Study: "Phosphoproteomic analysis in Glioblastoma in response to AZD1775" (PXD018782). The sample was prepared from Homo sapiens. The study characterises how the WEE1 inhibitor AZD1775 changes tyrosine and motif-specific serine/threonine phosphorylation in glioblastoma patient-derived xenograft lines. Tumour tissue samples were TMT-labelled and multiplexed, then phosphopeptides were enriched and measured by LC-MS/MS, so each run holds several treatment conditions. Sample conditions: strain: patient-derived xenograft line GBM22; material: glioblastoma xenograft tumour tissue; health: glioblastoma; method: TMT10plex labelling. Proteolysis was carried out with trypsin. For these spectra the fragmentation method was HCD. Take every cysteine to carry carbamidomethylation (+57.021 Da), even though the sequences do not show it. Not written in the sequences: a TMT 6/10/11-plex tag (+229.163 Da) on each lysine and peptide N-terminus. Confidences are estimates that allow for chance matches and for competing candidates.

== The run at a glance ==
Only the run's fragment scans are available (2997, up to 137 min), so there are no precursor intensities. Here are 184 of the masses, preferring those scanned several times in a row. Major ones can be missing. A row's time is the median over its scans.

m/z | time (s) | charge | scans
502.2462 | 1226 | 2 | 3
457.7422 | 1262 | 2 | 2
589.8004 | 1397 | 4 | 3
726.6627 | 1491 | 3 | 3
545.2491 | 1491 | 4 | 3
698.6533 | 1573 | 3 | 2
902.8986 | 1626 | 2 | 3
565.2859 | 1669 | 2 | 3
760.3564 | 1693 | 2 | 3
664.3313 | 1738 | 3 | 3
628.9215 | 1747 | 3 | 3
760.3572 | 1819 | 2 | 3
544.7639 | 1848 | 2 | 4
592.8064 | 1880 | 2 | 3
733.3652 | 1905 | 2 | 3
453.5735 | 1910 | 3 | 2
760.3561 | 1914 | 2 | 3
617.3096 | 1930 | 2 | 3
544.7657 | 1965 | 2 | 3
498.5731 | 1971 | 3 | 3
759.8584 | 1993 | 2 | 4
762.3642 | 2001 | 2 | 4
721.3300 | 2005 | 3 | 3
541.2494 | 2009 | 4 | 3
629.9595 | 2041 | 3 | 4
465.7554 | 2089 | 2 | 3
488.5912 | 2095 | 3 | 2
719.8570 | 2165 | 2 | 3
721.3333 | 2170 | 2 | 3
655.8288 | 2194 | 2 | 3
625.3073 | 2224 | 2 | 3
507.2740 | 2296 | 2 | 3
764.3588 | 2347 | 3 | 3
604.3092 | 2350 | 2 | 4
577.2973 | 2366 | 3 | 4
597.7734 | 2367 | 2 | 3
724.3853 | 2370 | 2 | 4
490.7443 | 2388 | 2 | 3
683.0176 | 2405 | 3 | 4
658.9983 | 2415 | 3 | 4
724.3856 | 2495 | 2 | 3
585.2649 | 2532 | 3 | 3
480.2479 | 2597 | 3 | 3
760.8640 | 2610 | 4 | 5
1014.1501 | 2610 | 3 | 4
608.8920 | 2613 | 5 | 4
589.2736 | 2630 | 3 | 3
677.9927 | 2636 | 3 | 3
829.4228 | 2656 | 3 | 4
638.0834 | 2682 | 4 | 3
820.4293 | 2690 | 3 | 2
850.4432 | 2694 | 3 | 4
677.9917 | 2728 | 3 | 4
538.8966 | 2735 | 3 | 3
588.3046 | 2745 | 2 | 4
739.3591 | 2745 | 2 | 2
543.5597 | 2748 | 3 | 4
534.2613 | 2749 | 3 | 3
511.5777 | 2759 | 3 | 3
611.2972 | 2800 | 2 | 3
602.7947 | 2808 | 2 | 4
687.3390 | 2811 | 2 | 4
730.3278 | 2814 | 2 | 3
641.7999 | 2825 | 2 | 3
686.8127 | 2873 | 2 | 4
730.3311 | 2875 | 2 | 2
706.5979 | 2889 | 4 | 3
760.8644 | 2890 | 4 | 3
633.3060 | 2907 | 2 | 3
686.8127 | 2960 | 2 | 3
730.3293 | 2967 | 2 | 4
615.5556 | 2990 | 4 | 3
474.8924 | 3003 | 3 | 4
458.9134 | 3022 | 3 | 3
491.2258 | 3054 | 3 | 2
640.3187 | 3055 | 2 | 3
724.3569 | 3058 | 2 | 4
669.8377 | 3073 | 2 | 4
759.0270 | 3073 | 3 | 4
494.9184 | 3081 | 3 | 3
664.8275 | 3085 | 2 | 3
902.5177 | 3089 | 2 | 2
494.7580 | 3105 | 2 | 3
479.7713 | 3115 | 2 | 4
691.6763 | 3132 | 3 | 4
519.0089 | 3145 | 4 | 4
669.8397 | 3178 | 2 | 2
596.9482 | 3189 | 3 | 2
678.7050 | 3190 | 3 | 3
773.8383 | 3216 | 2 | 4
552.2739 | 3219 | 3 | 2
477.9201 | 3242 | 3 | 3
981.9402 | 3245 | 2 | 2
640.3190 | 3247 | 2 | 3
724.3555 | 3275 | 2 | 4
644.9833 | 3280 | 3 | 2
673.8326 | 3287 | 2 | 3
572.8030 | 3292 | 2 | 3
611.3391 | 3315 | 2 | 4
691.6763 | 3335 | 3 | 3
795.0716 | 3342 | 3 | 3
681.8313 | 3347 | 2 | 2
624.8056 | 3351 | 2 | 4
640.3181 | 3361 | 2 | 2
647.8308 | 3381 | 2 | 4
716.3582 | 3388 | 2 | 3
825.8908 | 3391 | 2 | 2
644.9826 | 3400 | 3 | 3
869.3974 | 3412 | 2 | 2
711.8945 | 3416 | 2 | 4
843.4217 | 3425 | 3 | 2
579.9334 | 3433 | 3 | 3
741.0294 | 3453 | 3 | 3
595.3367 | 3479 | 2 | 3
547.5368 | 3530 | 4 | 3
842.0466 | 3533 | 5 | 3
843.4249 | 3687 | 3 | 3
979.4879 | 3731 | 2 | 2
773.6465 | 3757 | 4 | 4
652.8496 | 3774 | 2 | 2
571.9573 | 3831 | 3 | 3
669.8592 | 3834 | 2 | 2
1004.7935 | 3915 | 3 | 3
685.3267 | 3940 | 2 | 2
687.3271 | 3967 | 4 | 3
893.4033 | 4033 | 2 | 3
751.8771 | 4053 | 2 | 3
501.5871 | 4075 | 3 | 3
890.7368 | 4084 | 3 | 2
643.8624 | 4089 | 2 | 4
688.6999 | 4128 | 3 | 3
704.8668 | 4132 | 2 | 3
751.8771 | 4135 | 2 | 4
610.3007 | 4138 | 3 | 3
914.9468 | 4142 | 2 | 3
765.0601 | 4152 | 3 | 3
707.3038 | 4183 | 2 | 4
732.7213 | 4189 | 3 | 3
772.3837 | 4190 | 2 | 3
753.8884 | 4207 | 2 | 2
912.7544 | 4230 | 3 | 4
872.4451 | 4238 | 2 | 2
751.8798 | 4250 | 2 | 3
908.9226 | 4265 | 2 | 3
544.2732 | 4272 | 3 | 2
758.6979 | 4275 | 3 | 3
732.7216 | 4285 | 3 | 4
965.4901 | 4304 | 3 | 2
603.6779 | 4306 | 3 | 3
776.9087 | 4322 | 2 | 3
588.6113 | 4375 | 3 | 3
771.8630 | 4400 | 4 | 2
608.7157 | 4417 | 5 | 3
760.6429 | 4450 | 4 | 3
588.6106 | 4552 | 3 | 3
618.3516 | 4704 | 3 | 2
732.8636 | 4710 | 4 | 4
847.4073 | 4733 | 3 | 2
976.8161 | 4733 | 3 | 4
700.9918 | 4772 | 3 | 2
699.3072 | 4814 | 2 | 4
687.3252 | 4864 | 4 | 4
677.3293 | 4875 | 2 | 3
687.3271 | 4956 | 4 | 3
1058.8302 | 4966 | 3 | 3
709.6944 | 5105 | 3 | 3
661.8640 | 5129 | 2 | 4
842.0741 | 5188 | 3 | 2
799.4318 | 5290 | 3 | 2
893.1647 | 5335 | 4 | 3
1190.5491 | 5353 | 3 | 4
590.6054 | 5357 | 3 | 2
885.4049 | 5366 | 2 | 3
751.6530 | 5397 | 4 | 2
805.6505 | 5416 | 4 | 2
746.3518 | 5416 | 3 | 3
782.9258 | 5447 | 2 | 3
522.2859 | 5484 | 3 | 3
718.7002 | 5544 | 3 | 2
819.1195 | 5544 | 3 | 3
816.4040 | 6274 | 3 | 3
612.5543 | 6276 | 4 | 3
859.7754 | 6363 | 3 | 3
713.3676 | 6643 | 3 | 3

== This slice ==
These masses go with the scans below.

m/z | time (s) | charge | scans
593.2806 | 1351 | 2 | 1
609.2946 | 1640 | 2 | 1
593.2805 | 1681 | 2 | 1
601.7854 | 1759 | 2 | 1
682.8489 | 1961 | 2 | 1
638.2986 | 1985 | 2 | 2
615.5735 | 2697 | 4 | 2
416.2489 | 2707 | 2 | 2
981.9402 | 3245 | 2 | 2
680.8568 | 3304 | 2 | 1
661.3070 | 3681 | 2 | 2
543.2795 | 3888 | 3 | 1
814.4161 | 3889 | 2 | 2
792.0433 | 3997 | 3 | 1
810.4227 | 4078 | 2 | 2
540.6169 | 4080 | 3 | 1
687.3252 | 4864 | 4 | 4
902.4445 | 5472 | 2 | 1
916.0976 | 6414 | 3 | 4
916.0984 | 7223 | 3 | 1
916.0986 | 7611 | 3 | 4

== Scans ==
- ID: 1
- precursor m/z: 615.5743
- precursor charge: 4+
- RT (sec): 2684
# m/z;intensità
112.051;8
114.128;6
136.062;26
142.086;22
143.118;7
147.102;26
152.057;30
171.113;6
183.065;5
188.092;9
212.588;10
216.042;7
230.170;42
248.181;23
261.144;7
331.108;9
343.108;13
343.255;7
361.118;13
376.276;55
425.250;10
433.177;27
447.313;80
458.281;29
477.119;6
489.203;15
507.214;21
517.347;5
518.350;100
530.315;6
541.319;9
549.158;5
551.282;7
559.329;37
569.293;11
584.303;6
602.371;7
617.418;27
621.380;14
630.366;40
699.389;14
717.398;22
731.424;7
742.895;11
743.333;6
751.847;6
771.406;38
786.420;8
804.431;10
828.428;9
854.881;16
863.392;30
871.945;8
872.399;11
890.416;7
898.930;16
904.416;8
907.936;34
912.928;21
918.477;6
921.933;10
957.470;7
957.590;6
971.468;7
Interpreted peaks: 143.118: internal VA-CO, 171.113: internal VA, 216.042: imm(Y(ph)), 230.170: intact tag, 343.255: b1, 376.276: y1, 447.313: y2, 458.281: b2, 518.350: y3, 541.319: b3-H2O, 559.329: b3, 602.371: a4, 617.418: y4, 621.380: y10++, 630.366: b4, 699.389: b5-H2O, 717.398: b5, 742.895: y11++, 743.333: b11-NH3++, 751.847: b11++, 771.406: y12++, 786.420: b6-H2O, 804.431: b6, 828.428: y13++, 863.392: b14-H2O++, 871.945: y14++, 872.399: b14++, 912.928: b15-H2O++, 918.477: b7, 921.933: b15++, 957.590: y8, 971.468: b16++
Match: LDTASSNGY(+79.97)QRPGSVVAAK, probability 0.99

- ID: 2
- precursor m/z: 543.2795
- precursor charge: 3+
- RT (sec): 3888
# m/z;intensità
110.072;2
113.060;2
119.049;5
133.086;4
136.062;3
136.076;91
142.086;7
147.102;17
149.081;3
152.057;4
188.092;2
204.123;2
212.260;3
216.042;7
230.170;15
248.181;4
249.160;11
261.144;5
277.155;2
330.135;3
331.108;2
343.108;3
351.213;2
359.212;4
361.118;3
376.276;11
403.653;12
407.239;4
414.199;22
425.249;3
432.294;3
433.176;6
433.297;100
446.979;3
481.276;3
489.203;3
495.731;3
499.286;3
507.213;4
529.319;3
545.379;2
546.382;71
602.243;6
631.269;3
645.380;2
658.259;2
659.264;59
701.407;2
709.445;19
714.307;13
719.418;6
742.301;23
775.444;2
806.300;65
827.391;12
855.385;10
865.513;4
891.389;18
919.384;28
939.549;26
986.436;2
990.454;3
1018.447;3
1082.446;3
Interpreted peaks: 136.076: imm(Y), 216.042: imm(Y(ph)), 230.170: intact tag, 249.160: internal IY-CO, 277.155: internal IY, 359.212: b1, 376.276: y1, 433.297: y2, 546.382: y3, 602.243: b2, 631.269: a3, 659.264: b3, 709.445: y4, 742.301: b4-CH4SO, 806.300: b4, 855.385: b5-CH4SO, 891.389: a5, 919.384: b5, 1018.447: b6-CH4SO, 1082.446: b6
Match: EY(+79.97)GM(+15.99)IYLGK, probability 0.99

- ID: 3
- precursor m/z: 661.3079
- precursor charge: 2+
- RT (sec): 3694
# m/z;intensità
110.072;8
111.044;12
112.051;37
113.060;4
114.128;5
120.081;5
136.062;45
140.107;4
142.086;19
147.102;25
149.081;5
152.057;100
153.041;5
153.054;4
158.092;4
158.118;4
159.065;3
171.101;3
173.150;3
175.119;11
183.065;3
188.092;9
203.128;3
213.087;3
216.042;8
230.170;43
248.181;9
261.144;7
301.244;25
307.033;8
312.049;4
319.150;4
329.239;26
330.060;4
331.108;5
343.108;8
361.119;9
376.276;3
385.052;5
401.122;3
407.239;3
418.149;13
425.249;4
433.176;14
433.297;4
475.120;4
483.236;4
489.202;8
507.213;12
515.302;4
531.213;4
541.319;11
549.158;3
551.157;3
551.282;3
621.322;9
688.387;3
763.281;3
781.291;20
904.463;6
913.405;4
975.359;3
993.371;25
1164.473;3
Interpreted peaks: 120.081: imm(F), 158.092: y1-NH3, 175.119: y1, 216.042: imm(Y(ph)), 230.170: intact tag, 301.244: a1, 329.239: b1, 401.122: y2-NH3, 418.149: y2, 541.319: b3, 688.387: b4, 763.281: y5-H2O, 781.291: y5, 904.463: b6, 975.359: y7-H2O, 993.371: y7
Match: VPDFSEY(+79.97)R, probability 0.99

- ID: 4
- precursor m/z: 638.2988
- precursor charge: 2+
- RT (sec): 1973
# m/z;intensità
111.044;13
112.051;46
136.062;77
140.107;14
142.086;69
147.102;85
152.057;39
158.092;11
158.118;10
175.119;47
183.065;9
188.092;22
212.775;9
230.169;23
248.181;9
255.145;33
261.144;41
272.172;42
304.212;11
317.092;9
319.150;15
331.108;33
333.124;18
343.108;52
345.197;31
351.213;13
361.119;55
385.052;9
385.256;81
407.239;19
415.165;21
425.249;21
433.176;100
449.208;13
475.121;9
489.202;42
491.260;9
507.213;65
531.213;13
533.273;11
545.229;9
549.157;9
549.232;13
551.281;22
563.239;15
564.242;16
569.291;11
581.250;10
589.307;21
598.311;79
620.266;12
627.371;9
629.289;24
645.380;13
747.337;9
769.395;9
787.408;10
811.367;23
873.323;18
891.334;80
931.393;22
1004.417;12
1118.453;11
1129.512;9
Interpreted peaks: 158.092: y1-NH3, 175.119: y1, 230.169: intact tag, 255.145: y2-NH3, 272.172: y2, 345.197: b1, 385.256: y3, 533.273: b3, 589.307: precursor-H3PO4++, 629.289: precursor-H2O++, 873.323: b5-H2O, 891.334: b5, 931.393: y7, 1004.417: b6
Match: DSTY(+79.97)DLPR, probability 0.99

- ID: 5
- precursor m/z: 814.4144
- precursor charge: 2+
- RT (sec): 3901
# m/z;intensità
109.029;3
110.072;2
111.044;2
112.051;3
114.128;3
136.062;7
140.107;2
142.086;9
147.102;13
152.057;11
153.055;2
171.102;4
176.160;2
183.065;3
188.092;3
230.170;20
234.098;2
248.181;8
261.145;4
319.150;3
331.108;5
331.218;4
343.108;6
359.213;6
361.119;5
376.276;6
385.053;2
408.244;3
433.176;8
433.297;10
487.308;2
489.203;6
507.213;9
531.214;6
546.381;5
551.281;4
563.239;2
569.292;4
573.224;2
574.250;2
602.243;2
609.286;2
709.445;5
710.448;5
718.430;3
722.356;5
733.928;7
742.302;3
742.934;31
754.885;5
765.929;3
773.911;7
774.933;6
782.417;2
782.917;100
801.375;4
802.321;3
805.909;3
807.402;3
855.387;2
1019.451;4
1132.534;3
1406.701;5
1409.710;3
The same neutral mass as scan 2, in a different charge state and at about the same time. The peaks in common include scan 2's b1, b2, y1, y2, y3 and y4.
Interpreted peaks: 230.170: intact tag, 331.218: a1, 359.213: b1, 376.276: y1, 433.297: y2, 546.381: y3, 574.250: a2, 602.243: b2, 709.445: y4, 742.302: b4-CH4SO, 782.417: precursor-CH4SO++, 855.387: b5-CH4SO
Match: EY(+79.97)GM(+15.99)IYLGK, probability 0.90

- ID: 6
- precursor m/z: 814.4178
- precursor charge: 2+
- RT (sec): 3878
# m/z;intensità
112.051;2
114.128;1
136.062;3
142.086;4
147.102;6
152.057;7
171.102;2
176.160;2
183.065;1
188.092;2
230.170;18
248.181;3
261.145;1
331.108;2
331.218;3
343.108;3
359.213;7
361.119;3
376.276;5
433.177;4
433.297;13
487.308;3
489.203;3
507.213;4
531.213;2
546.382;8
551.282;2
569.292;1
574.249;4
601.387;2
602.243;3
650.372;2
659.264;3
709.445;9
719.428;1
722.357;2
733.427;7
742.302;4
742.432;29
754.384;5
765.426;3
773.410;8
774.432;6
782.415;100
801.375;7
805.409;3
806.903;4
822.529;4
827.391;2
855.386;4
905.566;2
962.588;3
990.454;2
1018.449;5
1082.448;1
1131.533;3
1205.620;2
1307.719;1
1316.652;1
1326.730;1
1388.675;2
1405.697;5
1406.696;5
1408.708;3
The same neutral mass as scan 2, in a different charge state and at about the same time. The peaks in common include that scan's b1, b2, b3, b6, y1, y2, y3 and y4.
Interpreted peaks: 230.170: intact tag, 331.218: a1, 359.213: b1, 376.276: y1, 433.297: y2, 546.382: y3, 574.249: a2, 602.243: b2, 659.264: b3, 709.445: y4, 742.302: b4-CH4SO, 765.426: precursor-H3PO4++, 782.415: precursor-CH4SO++, 805.409: precursor-H2O++, 822.529: y5, 855.386: b5-CH4SO, 905.566: y6-CH4SO, 962.588: y7-CH4SO, 1018.449: b6-CH4SO, 1082.448: b6, 1131.533: b7-CH4SO, 1205.620: y8-CH4SO
Match: EY(+79.97)GM(+15.99)IYLGK, probability 0.99

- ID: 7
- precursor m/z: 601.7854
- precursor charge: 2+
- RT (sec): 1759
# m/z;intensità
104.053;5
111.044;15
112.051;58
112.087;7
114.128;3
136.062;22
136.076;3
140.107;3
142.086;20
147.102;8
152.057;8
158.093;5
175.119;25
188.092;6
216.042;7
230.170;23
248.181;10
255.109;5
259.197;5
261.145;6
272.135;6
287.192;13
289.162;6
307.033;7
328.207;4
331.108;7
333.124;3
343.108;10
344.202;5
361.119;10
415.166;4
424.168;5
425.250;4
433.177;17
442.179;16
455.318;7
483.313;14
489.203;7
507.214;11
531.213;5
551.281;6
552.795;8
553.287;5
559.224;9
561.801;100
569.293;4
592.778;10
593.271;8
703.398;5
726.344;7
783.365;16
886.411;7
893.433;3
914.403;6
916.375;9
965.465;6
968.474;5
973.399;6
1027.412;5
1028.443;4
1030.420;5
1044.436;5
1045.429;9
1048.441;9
Interpreted peaks: 104.053: imm(M), 112.087: imm(R-NH3), 136.076: imm(Y), 158.093: y1-NH3, 175.119: y1, 216.042: imm(Y(ph)), 230.170: intact tag, 259.197: a1, 272.135: y2-NH3, 287.192: b1, 289.162: y2, 455.318: a3, 483.313: b3, 552.795: precursor-H3PO4++, 592.778: precursor-H2O++, 593.271: precursor-NH3++, 726.344: b4, 783.365: b5, 886.411: a6, 914.403: b6, 916.375: y7, 1028.443: b7
Match: GPVY(+79.97)GMNR, probability 0.99

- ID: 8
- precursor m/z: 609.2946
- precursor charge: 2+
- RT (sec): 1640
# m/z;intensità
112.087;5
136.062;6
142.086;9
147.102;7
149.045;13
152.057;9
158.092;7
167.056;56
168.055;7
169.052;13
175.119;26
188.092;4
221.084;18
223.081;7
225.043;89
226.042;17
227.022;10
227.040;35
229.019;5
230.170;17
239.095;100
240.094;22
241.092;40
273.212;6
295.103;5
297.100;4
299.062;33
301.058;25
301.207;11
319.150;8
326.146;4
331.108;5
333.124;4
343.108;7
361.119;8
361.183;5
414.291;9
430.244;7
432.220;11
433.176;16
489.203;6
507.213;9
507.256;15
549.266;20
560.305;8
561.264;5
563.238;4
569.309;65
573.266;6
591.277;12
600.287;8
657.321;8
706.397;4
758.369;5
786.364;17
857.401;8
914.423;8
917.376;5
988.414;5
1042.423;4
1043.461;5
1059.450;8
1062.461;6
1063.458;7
Interpreted peaks: 112.087: imm(R-NH3), 158.092: y1-NH3, 175.119: y1, 230.170: intact tag, 273.212: a1, 301.207: b1, 361.183: y3, 414.291: b2, 432.220: y4, 560.305: precursor-H3PO4++, 561.264: y5, 600.287: precursor-H2O++, 657.321: b3, 758.369: a4, 786.364: b4, 857.401: b5, 914.423: b6, 917.376: y7, 1043.461: b7
Match: ALY(+79.97)EAGER, probability 0.99

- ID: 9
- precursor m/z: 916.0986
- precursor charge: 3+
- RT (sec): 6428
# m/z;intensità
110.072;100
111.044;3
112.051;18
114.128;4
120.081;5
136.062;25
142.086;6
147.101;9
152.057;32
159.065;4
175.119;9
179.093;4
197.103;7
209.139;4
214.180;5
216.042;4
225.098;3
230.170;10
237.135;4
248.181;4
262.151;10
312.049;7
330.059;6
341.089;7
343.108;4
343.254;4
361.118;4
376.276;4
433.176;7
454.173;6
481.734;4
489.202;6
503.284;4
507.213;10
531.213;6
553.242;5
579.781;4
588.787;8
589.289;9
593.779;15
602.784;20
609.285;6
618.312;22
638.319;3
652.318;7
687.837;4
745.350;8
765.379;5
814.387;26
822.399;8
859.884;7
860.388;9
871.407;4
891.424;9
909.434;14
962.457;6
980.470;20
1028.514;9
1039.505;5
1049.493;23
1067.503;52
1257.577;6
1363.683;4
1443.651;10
Interpreted peaks: 110.072: imm(H), 120.081: imm(F), 175.119: y1, 197.103: internal SH-CO, 209.139: internal HV-CO, 216.042: imm(Y(ph)), 225.098: internal SH, 230.170: intact tag, 237.135: internal HV, 262.151: y2, 341.089: internal PY(+79.97), 343.254: b1, 454.173: internal PY(+79.97)L, 503.284: b2, 553.242: internal PY(+79.97)LV, 593.779: b9-H2O++, 602.784: b9++, 618.312: b3, 652.318: b10++, 687.837: b11++, 745.350: b12++, 765.379: b4, 814.387: y6, 822.399: b5, 859.884: b14++, 860.388: b14++ isotope, 891.424: b6-H2O, 909.434: b6, 962.457: b7-H2O, 980.470: b7, 1028.514: y8, 1039.505: a8, 1049.493: b8-H2O, 1067.503: b8, 1257.577: y10, 1443.651: y12
Match: LCDFGSASHVADNDITPY(+79.97)LVSR, probability 0.99

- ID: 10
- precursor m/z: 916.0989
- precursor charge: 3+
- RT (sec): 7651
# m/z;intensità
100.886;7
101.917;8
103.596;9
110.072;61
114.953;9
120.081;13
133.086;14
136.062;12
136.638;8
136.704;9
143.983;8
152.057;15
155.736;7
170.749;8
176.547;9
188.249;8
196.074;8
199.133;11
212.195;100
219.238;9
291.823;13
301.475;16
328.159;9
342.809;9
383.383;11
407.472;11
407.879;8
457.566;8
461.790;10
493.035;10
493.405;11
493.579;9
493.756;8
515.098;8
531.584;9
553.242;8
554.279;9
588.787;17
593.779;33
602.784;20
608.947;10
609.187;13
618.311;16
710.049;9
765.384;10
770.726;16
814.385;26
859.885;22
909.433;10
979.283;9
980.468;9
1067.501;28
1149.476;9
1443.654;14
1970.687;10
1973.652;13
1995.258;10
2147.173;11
The same precursor as scan 9, but 20 min later. Recurring here: scan 9's b4, b6, b7, b8, b9++, b14++, y6 and y12.
Interpreted peaks: 110.072: imm(H), 120.081: imm(F), 553.242: internal PY(+79.97)LV, 593.779: b9-H2O++, 602.784: b9++, 618.311: b3, 765.384: b4, 814.385: y6, 859.885: b14++, 909.433: b6, 980.468: b7, 1067.501: b8, 1443.654: y12
Match: LCDFGSASHVADNDITPY(+79.97)LVSR, probability 0.90

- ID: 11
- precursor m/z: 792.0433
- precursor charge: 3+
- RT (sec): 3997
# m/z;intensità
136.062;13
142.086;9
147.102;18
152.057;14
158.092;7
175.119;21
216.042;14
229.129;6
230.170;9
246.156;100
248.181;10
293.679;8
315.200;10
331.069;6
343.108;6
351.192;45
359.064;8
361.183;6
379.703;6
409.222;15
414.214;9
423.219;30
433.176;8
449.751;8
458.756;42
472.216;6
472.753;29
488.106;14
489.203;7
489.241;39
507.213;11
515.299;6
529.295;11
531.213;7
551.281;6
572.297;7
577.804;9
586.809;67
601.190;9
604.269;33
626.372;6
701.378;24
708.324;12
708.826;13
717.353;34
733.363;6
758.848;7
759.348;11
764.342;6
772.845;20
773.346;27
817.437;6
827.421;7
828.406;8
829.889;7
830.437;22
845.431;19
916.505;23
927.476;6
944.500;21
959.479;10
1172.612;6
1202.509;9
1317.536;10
Interpreted peaks: 158.092: y1-NH3, 175.119: y1, 216.042: imm(Y(ph)), 229.129: y2-NH3, 230.170: intact tag, 246.156: y2, 293.679: b3++, 331.069: internal DY(+79.97)-CO, 351.192: b4++, 359.064: internal DY(+79.97), 361.183: y3, 379.703: b5++, 414.214: b6-H2O++, 423.219: b6++, 472.216: y4-NH3, 472.753: b7++, 488.106: internal DY(+79.97)E, 489.241: y4, 529.295: b8++, 577.804: b9-H2O++, 586.809: b9++, 601.190: internal IDY(+79.97)E, 604.269: y5, 701.378: b4, 708.324: b10++, 708.826: b10++ isotope, 717.353: y6, 772.845: b11++, 773.346: b11++ isotope, 817.437: a6, 827.421: b6-H2O, 828.406: b6-NH3, 830.437: y7, 845.431: b6, 916.505: a7, 927.476: b7-NH3, 944.500: b7, 959.479: y8, 1172.612: b9, 1202.509: y9, 1317.536: y10
Match: RAEDGSVIDY(+79.97)ELIDQDAR, probability 0.99

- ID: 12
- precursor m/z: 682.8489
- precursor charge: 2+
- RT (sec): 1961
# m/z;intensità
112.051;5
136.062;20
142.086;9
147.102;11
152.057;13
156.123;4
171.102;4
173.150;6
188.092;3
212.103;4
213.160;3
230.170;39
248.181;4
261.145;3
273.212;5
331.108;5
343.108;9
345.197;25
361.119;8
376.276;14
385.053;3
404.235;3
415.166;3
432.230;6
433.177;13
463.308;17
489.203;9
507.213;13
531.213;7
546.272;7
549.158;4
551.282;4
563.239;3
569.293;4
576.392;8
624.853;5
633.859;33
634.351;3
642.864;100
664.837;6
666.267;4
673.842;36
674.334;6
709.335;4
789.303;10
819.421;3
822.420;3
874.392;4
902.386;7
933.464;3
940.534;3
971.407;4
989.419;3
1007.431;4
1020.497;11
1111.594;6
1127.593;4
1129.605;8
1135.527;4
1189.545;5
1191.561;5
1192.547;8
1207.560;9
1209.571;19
Interpreted peaks: 230.170: intact tag, 345.197: b1, 376.276: y1, 404.235: a2, 432.230: b2, 463.308: y2, 546.272: b3, 576.392: y3, 633.859: precursor-H3PO4++, 673.842: precursor-H2O++, 674.334: precursor-NH3++, 789.303: b4, 819.421: y4, 874.392: a5, 902.386: b5, 933.464: y5, 971.407: b6-H2O, 989.419: b6, 1020.497: y6
Match: DSNY(+79.97)ISK, probability 0.99

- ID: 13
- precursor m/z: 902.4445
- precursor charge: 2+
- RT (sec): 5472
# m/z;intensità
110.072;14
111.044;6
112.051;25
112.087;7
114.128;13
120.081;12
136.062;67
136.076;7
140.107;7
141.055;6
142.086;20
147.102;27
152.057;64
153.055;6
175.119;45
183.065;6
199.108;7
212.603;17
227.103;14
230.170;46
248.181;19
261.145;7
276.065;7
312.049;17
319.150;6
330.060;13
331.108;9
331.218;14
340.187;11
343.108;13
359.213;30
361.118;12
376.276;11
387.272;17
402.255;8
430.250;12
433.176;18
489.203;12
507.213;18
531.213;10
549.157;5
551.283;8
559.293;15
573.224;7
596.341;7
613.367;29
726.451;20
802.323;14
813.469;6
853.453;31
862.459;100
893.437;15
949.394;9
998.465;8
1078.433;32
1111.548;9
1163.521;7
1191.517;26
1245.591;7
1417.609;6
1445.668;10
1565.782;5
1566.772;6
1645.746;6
Interpreted peaks: 112.087: imm(R-NH3), 120.081: imm(F), 136.076: imm(Y), 175.119: y1, 230.170: intact tag, 331.218: a1, 340.187: internal ELP, 359.213: b1, 387.272: y3, 402.255: a2, 430.250: b2, 559.293: b3, 596.341: y5-NH3, 613.367: y5, 726.451: y6, 802.323: b4, 853.453: precursor-H3PO4++, 893.437: precursor-H2O++, 949.394: b5, 1078.433: b6, 1163.521: a7, 1191.517: b7, 1245.591: y9, 1417.609: b9, 1445.668: y11
Match: EAEY(+79.97)FELPELVR, probability 0.99

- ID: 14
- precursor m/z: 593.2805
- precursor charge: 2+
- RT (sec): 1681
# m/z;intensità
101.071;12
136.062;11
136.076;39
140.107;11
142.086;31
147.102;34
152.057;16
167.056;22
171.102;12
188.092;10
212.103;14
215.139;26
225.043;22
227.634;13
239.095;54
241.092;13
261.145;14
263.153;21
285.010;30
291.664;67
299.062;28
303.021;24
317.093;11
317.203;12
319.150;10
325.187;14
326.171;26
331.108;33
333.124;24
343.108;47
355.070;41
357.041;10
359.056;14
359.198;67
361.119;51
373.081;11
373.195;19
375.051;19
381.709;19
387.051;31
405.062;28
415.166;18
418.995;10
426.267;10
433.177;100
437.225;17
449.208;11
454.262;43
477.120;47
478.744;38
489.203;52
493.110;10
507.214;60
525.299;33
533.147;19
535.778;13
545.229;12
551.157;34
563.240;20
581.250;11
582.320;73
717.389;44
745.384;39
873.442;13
Interpreted peaks: 101.071: imm(Q), 136.076: imm(Y), 215.139: y2-H3PO4, 291.664: b4++, 317.203: b1, 373.195: b5++, 426.267: a2, 437.225: b6++, 454.262: b2, 478.744: b7-H3PO4++, 525.299: b3, 582.320: b4, 717.389: a5, 745.384: b5, 873.442: b6
Match: SHAGYQT(+79.97)I, probability 0.99

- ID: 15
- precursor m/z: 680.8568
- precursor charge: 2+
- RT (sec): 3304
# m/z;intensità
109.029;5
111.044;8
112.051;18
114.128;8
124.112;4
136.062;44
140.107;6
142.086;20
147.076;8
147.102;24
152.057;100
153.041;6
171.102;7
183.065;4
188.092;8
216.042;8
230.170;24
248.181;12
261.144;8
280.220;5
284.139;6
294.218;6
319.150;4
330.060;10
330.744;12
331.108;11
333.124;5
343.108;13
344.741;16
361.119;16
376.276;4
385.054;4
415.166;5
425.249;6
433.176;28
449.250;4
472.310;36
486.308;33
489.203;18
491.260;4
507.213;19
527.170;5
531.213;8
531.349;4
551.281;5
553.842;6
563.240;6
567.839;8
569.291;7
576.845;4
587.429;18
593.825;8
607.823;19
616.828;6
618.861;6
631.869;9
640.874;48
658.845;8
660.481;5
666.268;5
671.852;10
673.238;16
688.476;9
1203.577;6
Interpreted peaks: 230.170: intact tag, 587.429: b1, 631.869: precursor-H3PO4++, 660.481: a2, 671.852: precursor-H2O++, 673.238: y5, 688.476: b2
Match: KTMGT(+79.97)ER, probability 0.90

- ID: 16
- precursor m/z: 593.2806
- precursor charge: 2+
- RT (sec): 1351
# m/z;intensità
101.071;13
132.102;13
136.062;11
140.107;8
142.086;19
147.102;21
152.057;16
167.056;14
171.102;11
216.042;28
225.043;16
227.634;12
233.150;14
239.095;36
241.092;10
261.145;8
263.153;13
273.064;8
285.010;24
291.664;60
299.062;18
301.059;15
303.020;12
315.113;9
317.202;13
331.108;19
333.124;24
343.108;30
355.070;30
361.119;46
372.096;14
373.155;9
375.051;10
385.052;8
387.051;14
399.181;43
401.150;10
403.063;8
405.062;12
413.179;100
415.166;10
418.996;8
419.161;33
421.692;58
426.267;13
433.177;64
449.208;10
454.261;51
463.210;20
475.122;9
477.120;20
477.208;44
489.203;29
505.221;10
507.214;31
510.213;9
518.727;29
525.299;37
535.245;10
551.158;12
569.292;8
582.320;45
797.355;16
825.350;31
Same precursor as scan 14, but 5 min earlier. A modification may sit on another residue here, which would move the fragments between the two sites. Shared peaks include scan 14's b1, b2, b3, b4 and b4++.
Interpreted peaks: 101.071: imm(Q), 132.102: y1, 216.042: imm(Y(ph)), 233.150: y2, 291.664: b4++, 317.202: b1, 372.096: internal AGY(+79.97), 413.179: b5++, 426.267: a2, 454.261: b2, 477.208: b6++, 518.727: b7-H2O++, 525.299: b3, 582.320: b4, 797.355: a5, 825.350: b5
Match: SHAGY(+79.97)QTI, probability 0.99

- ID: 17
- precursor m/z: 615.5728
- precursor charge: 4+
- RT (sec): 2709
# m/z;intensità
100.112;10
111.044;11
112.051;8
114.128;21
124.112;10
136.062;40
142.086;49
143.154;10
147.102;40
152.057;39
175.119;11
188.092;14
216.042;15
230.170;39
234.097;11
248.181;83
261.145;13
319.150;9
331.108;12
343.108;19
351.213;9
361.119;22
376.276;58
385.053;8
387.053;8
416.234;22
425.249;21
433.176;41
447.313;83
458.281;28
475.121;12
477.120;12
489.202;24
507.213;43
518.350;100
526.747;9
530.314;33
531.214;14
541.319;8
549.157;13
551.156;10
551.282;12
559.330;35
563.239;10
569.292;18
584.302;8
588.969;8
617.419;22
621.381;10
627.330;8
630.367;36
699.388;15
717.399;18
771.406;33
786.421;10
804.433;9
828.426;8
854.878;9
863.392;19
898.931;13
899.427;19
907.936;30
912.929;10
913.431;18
Same precursor as scan 1 and at about the same time. Recurring here: that scan's b6, y1, y2, y3, y4, y10++, y12++ and y13++.
Interpreted peaks: 216.042: imm(Y(ph)), 230.170: intact tag, 376.276: y1, 447.313: y2, 458.281: b2, 518.350: y3, 541.319: b3-H2O, 559.330: b3, 617.419: y4, 621.381: y10++, 630.367: b4, 699.388: b5-H2O, 717.399: b5, 771.406: y12++, 786.421: b6-H2O, 804.433: b6, 828.426: y13++, 863.392: b14-H2O++, 912.929: b15-H2O++, 913.431: b15-H2O++ isotope
Match: LDTASSNGY(+79.97)QRPGSVVAAK, probability 0.95

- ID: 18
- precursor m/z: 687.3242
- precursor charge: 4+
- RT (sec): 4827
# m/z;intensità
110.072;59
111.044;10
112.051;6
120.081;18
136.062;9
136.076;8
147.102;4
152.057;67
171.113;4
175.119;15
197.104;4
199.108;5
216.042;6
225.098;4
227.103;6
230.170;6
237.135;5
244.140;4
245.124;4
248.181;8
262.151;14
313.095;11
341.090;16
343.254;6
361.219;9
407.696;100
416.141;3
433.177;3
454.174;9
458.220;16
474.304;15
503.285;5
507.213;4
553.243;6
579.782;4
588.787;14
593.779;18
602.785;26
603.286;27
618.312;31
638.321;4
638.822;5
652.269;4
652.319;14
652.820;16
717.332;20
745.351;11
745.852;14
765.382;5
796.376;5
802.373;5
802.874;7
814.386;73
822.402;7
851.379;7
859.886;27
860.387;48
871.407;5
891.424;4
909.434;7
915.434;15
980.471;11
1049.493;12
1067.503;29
The same neutral mass as scan 9, at another charge, but 27 min earlier. Shared peaks include scan 9's b8, b9++, b10++, b12++, b14++, y1, y2 and y6.
Interpreted peaks: 110.072: imm(H), 120.081: imm(F), 136.076: imm(Y), 171.113: internal VA, 175.119: y1, 197.104: internal SH-CO, 199.108: internal TP, 216.042: imm(Y(ph)), 225.098: internal SH, 230.170: intact tag, 237.135: internal HV, 244.140: y2-H2O, 245.124: y2-NH3, 262.151: y2, 313.095: internal PY(+79.97)-CO, 341.090: internal PY(+79.97), 343.254: b1, 361.219: y3, 407.696: y6++, 416.141: internal ADND, 454.174: internal PY(+79.97)L, 458.220: y7++, 474.304: y4, 503.285: b2, 553.243: internal PY(+79.97)LV, 593.779: b9-H2O++, 602.785: b9++, 603.286: b9++ isotope, 618.312: b3, 652.319: b10++, 652.820: b10++ isotope, 717.332: y5, 745.351: b12++, 745.852: b12++ isotope, 765.382: b4, 796.376: y6-H2O, 802.373: b13++, 802.874: b13++ isotope, 814.386: y6, 822.402: b5, 851.379: b14-NH3++, 859.886: b14++, 860.387: b14++ isotope, 891.424: b6-H2O, 909.434: b6, 915.434: y7, 980.471: b7, 1049.493: b8-H2O, 1067.503: b8
Match: LCDFGSASHVADNDITPY(+79.97)LVSR, probability 0.99

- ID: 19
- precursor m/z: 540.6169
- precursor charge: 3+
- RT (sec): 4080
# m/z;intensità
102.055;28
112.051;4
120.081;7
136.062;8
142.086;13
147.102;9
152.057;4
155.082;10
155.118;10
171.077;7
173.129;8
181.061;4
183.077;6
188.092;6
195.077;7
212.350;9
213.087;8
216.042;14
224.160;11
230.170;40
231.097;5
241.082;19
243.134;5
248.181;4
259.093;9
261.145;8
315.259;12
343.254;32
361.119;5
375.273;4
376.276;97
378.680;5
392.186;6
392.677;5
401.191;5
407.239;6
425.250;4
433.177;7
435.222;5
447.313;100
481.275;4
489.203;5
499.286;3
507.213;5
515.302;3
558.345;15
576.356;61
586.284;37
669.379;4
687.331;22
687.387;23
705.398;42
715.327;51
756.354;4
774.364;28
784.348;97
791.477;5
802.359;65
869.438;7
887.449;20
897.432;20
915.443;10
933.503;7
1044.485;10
Interpreted peaks: 102.055: imm(E), 216.042: imm(Y(ph)), 224.160: y2++, 230.170: intact tag, 231.097: internal EE-CO, 241.082: internal EE-H2O, 243.134: internal IE, 259.093: internal EE, 315.259: a1, 343.254: b1, 376.276: y1, 447.313: y2, 558.345: y3-H2O, 576.356: y3, 586.284: b2, 687.331: a3, 687.387: y4-H2O, 705.398: y4, 715.327: b3, 774.364: a4, 784.348: b4-H2O, 802.359: b4, 887.449: a5, 897.432: b5-H2O, 915.443: b5, 1044.485: b6
Match: IY(+79.97)ESIEEAK, probability 0.99

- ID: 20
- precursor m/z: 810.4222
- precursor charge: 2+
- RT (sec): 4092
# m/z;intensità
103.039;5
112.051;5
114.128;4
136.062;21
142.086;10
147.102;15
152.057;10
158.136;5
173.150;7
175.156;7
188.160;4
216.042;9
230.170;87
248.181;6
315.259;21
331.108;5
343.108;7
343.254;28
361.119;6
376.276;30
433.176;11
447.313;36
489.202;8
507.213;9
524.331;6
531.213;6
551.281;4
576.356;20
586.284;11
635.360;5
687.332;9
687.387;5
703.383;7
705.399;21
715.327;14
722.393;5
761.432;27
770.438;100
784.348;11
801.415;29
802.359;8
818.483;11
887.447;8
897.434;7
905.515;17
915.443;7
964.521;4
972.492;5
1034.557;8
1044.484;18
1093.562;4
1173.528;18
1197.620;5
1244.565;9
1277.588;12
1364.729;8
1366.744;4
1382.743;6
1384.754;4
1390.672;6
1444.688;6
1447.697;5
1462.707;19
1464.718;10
Same neutral mass as scan 19, in a different charge state and at about the same time. Shared peaks include scan 19's b3, b4, b5, b6, y1, y2, y3 and y4.
Interpreted peaks: 216.042: imm(Y(ph)), 230.170: intact tag, 315.259: a1, 343.254: b1, 376.276: y1, 447.313: y2, 576.356: y3, 586.284: b2, 687.332: a3, 687.387: y4-H2O, 705.399: y4, 715.327: b3, 761.432: precursor-H3PO4++, 784.348: b4-H2O, 801.415: precursor-H2O++, 802.359: b4, 818.483: y5, 887.447: a5, 897.434: b5-H2O, 905.515: y6, 915.443: b5, 1034.557: y7, 1044.484: b6, 1173.528: b7, 1244.565: b8, 1277.588: y8
Match: IY(+79.97)ESIEEAK, probability 0.99

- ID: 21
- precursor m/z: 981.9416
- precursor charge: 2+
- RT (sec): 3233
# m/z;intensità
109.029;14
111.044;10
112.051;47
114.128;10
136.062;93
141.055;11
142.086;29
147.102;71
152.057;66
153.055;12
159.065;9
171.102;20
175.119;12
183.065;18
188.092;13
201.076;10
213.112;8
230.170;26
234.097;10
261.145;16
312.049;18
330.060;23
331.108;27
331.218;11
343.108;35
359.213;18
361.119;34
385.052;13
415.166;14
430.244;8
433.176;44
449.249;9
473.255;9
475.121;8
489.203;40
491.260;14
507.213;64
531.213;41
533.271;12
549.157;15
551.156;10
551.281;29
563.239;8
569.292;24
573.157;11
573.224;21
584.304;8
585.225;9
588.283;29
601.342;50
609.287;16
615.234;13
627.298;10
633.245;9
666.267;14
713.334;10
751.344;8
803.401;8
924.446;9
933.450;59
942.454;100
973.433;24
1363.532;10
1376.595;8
Interpreted peaks: 175.119: y1, 230.170: intact tag, 331.218: a1, 359.213: b1, 473.255: b2, 588.283: b3, 601.342: y5, 751.344: b4, 803.401: y7
Match: ENDYES(+79.97)ISDLQQGR, probability 0.60; alternatively ENDY(+79.97)ESISDLQQGR, probability 0.30
These differ only in where the modification sits.

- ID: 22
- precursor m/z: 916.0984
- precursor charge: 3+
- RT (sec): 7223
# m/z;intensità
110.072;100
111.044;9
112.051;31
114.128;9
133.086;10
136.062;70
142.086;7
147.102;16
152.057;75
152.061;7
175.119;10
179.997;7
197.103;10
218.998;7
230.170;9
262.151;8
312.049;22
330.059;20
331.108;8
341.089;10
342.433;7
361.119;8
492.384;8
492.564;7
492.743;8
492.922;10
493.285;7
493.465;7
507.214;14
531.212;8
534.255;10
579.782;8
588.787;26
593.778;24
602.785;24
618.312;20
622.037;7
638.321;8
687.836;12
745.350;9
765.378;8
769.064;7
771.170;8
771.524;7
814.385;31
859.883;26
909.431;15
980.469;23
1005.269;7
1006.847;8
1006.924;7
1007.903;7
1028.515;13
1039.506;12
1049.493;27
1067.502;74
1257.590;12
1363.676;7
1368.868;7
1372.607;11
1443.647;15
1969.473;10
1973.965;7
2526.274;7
Same precursor as scan 9, but 13 min later. Recurring here: scan 9's b12++, b14++, y1, y2, y6, y8, y10 and y12.
Interpreted peaks: 110.072: imm(H), 175.119: y1, 230.170: intact tag, 262.151: y2, 341.089: internal PY(+79.97), 593.778: b9-H2O++, 602.785: b9++, 618.312: b3, 687.836: b11++, 745.350: b12++, 765.378: b4, 814.385: y6, 859.883: b14++, 909.431: b6, 980.469: b7, 1028.515: y8, 1039.506: a8, 1049.493: b8-H2O, 1067.502: b8, 1257.590: y10, 1372.607: y11, 1443.647: y12
Match: LCDFGSASHVADNDITPY(+79.97)LVSR, probability 0.99

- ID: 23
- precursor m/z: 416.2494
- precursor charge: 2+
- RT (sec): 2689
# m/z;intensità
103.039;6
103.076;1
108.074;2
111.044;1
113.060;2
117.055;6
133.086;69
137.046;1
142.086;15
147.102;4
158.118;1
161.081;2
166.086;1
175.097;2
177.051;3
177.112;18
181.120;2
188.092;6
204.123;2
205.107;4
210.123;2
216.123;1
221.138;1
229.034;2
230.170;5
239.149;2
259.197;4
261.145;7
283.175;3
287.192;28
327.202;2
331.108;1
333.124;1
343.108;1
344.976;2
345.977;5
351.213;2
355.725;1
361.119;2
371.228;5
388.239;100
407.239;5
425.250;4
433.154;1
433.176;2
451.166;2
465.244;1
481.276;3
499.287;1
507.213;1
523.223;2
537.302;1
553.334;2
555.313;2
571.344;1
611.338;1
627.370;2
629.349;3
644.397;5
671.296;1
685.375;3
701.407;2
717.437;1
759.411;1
Interpreted peaks: none made
Match: no confident match

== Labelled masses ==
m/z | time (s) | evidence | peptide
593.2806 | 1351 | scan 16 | SHAGY(+79.97)QTI
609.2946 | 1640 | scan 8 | ALY(+79.97)EAGER
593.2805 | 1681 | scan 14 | SHAGYQT(+79.97)I
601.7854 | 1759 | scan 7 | GPVY(+79.97)GMNR
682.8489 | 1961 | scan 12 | DSNY(+79.97)ISK
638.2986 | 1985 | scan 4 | DSTY(+79.97)DLPR
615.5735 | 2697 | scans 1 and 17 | LDTASSNGY(+79.97)QRPGSVVAAK
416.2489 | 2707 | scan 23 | no label
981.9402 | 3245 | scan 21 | ENDYES(+79.97)ISDLQQGR (site uncertain)
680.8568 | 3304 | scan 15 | KTMGT(+79.97)ER
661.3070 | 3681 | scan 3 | VPDFSEY(+79.97)R
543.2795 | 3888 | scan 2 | EY(+79.97)GM(+15.99)IYLGK
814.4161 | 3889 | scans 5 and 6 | EY(+79.97)GM(+15.99)IYLGK
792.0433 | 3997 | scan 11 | RAEDGSVIDY(+79.97)ELIDQDAR
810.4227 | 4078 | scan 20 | IY(+79.97)ESIEEAK
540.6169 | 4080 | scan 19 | IY(+79.97)ESIEEAK
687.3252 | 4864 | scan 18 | LCDFGSASHVADNDITPY(+79.97)LVSR
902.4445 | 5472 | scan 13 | EAEY(+79.97)FELPELVR
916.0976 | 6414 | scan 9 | LCDFGSASHVADNDITPY(+79.97)LVSR
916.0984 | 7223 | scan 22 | LCDFGSASHVADNDITPY(+79.97)LVSR
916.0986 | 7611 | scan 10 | LCDFGSASHVADNDITPY(+79.97)LVSR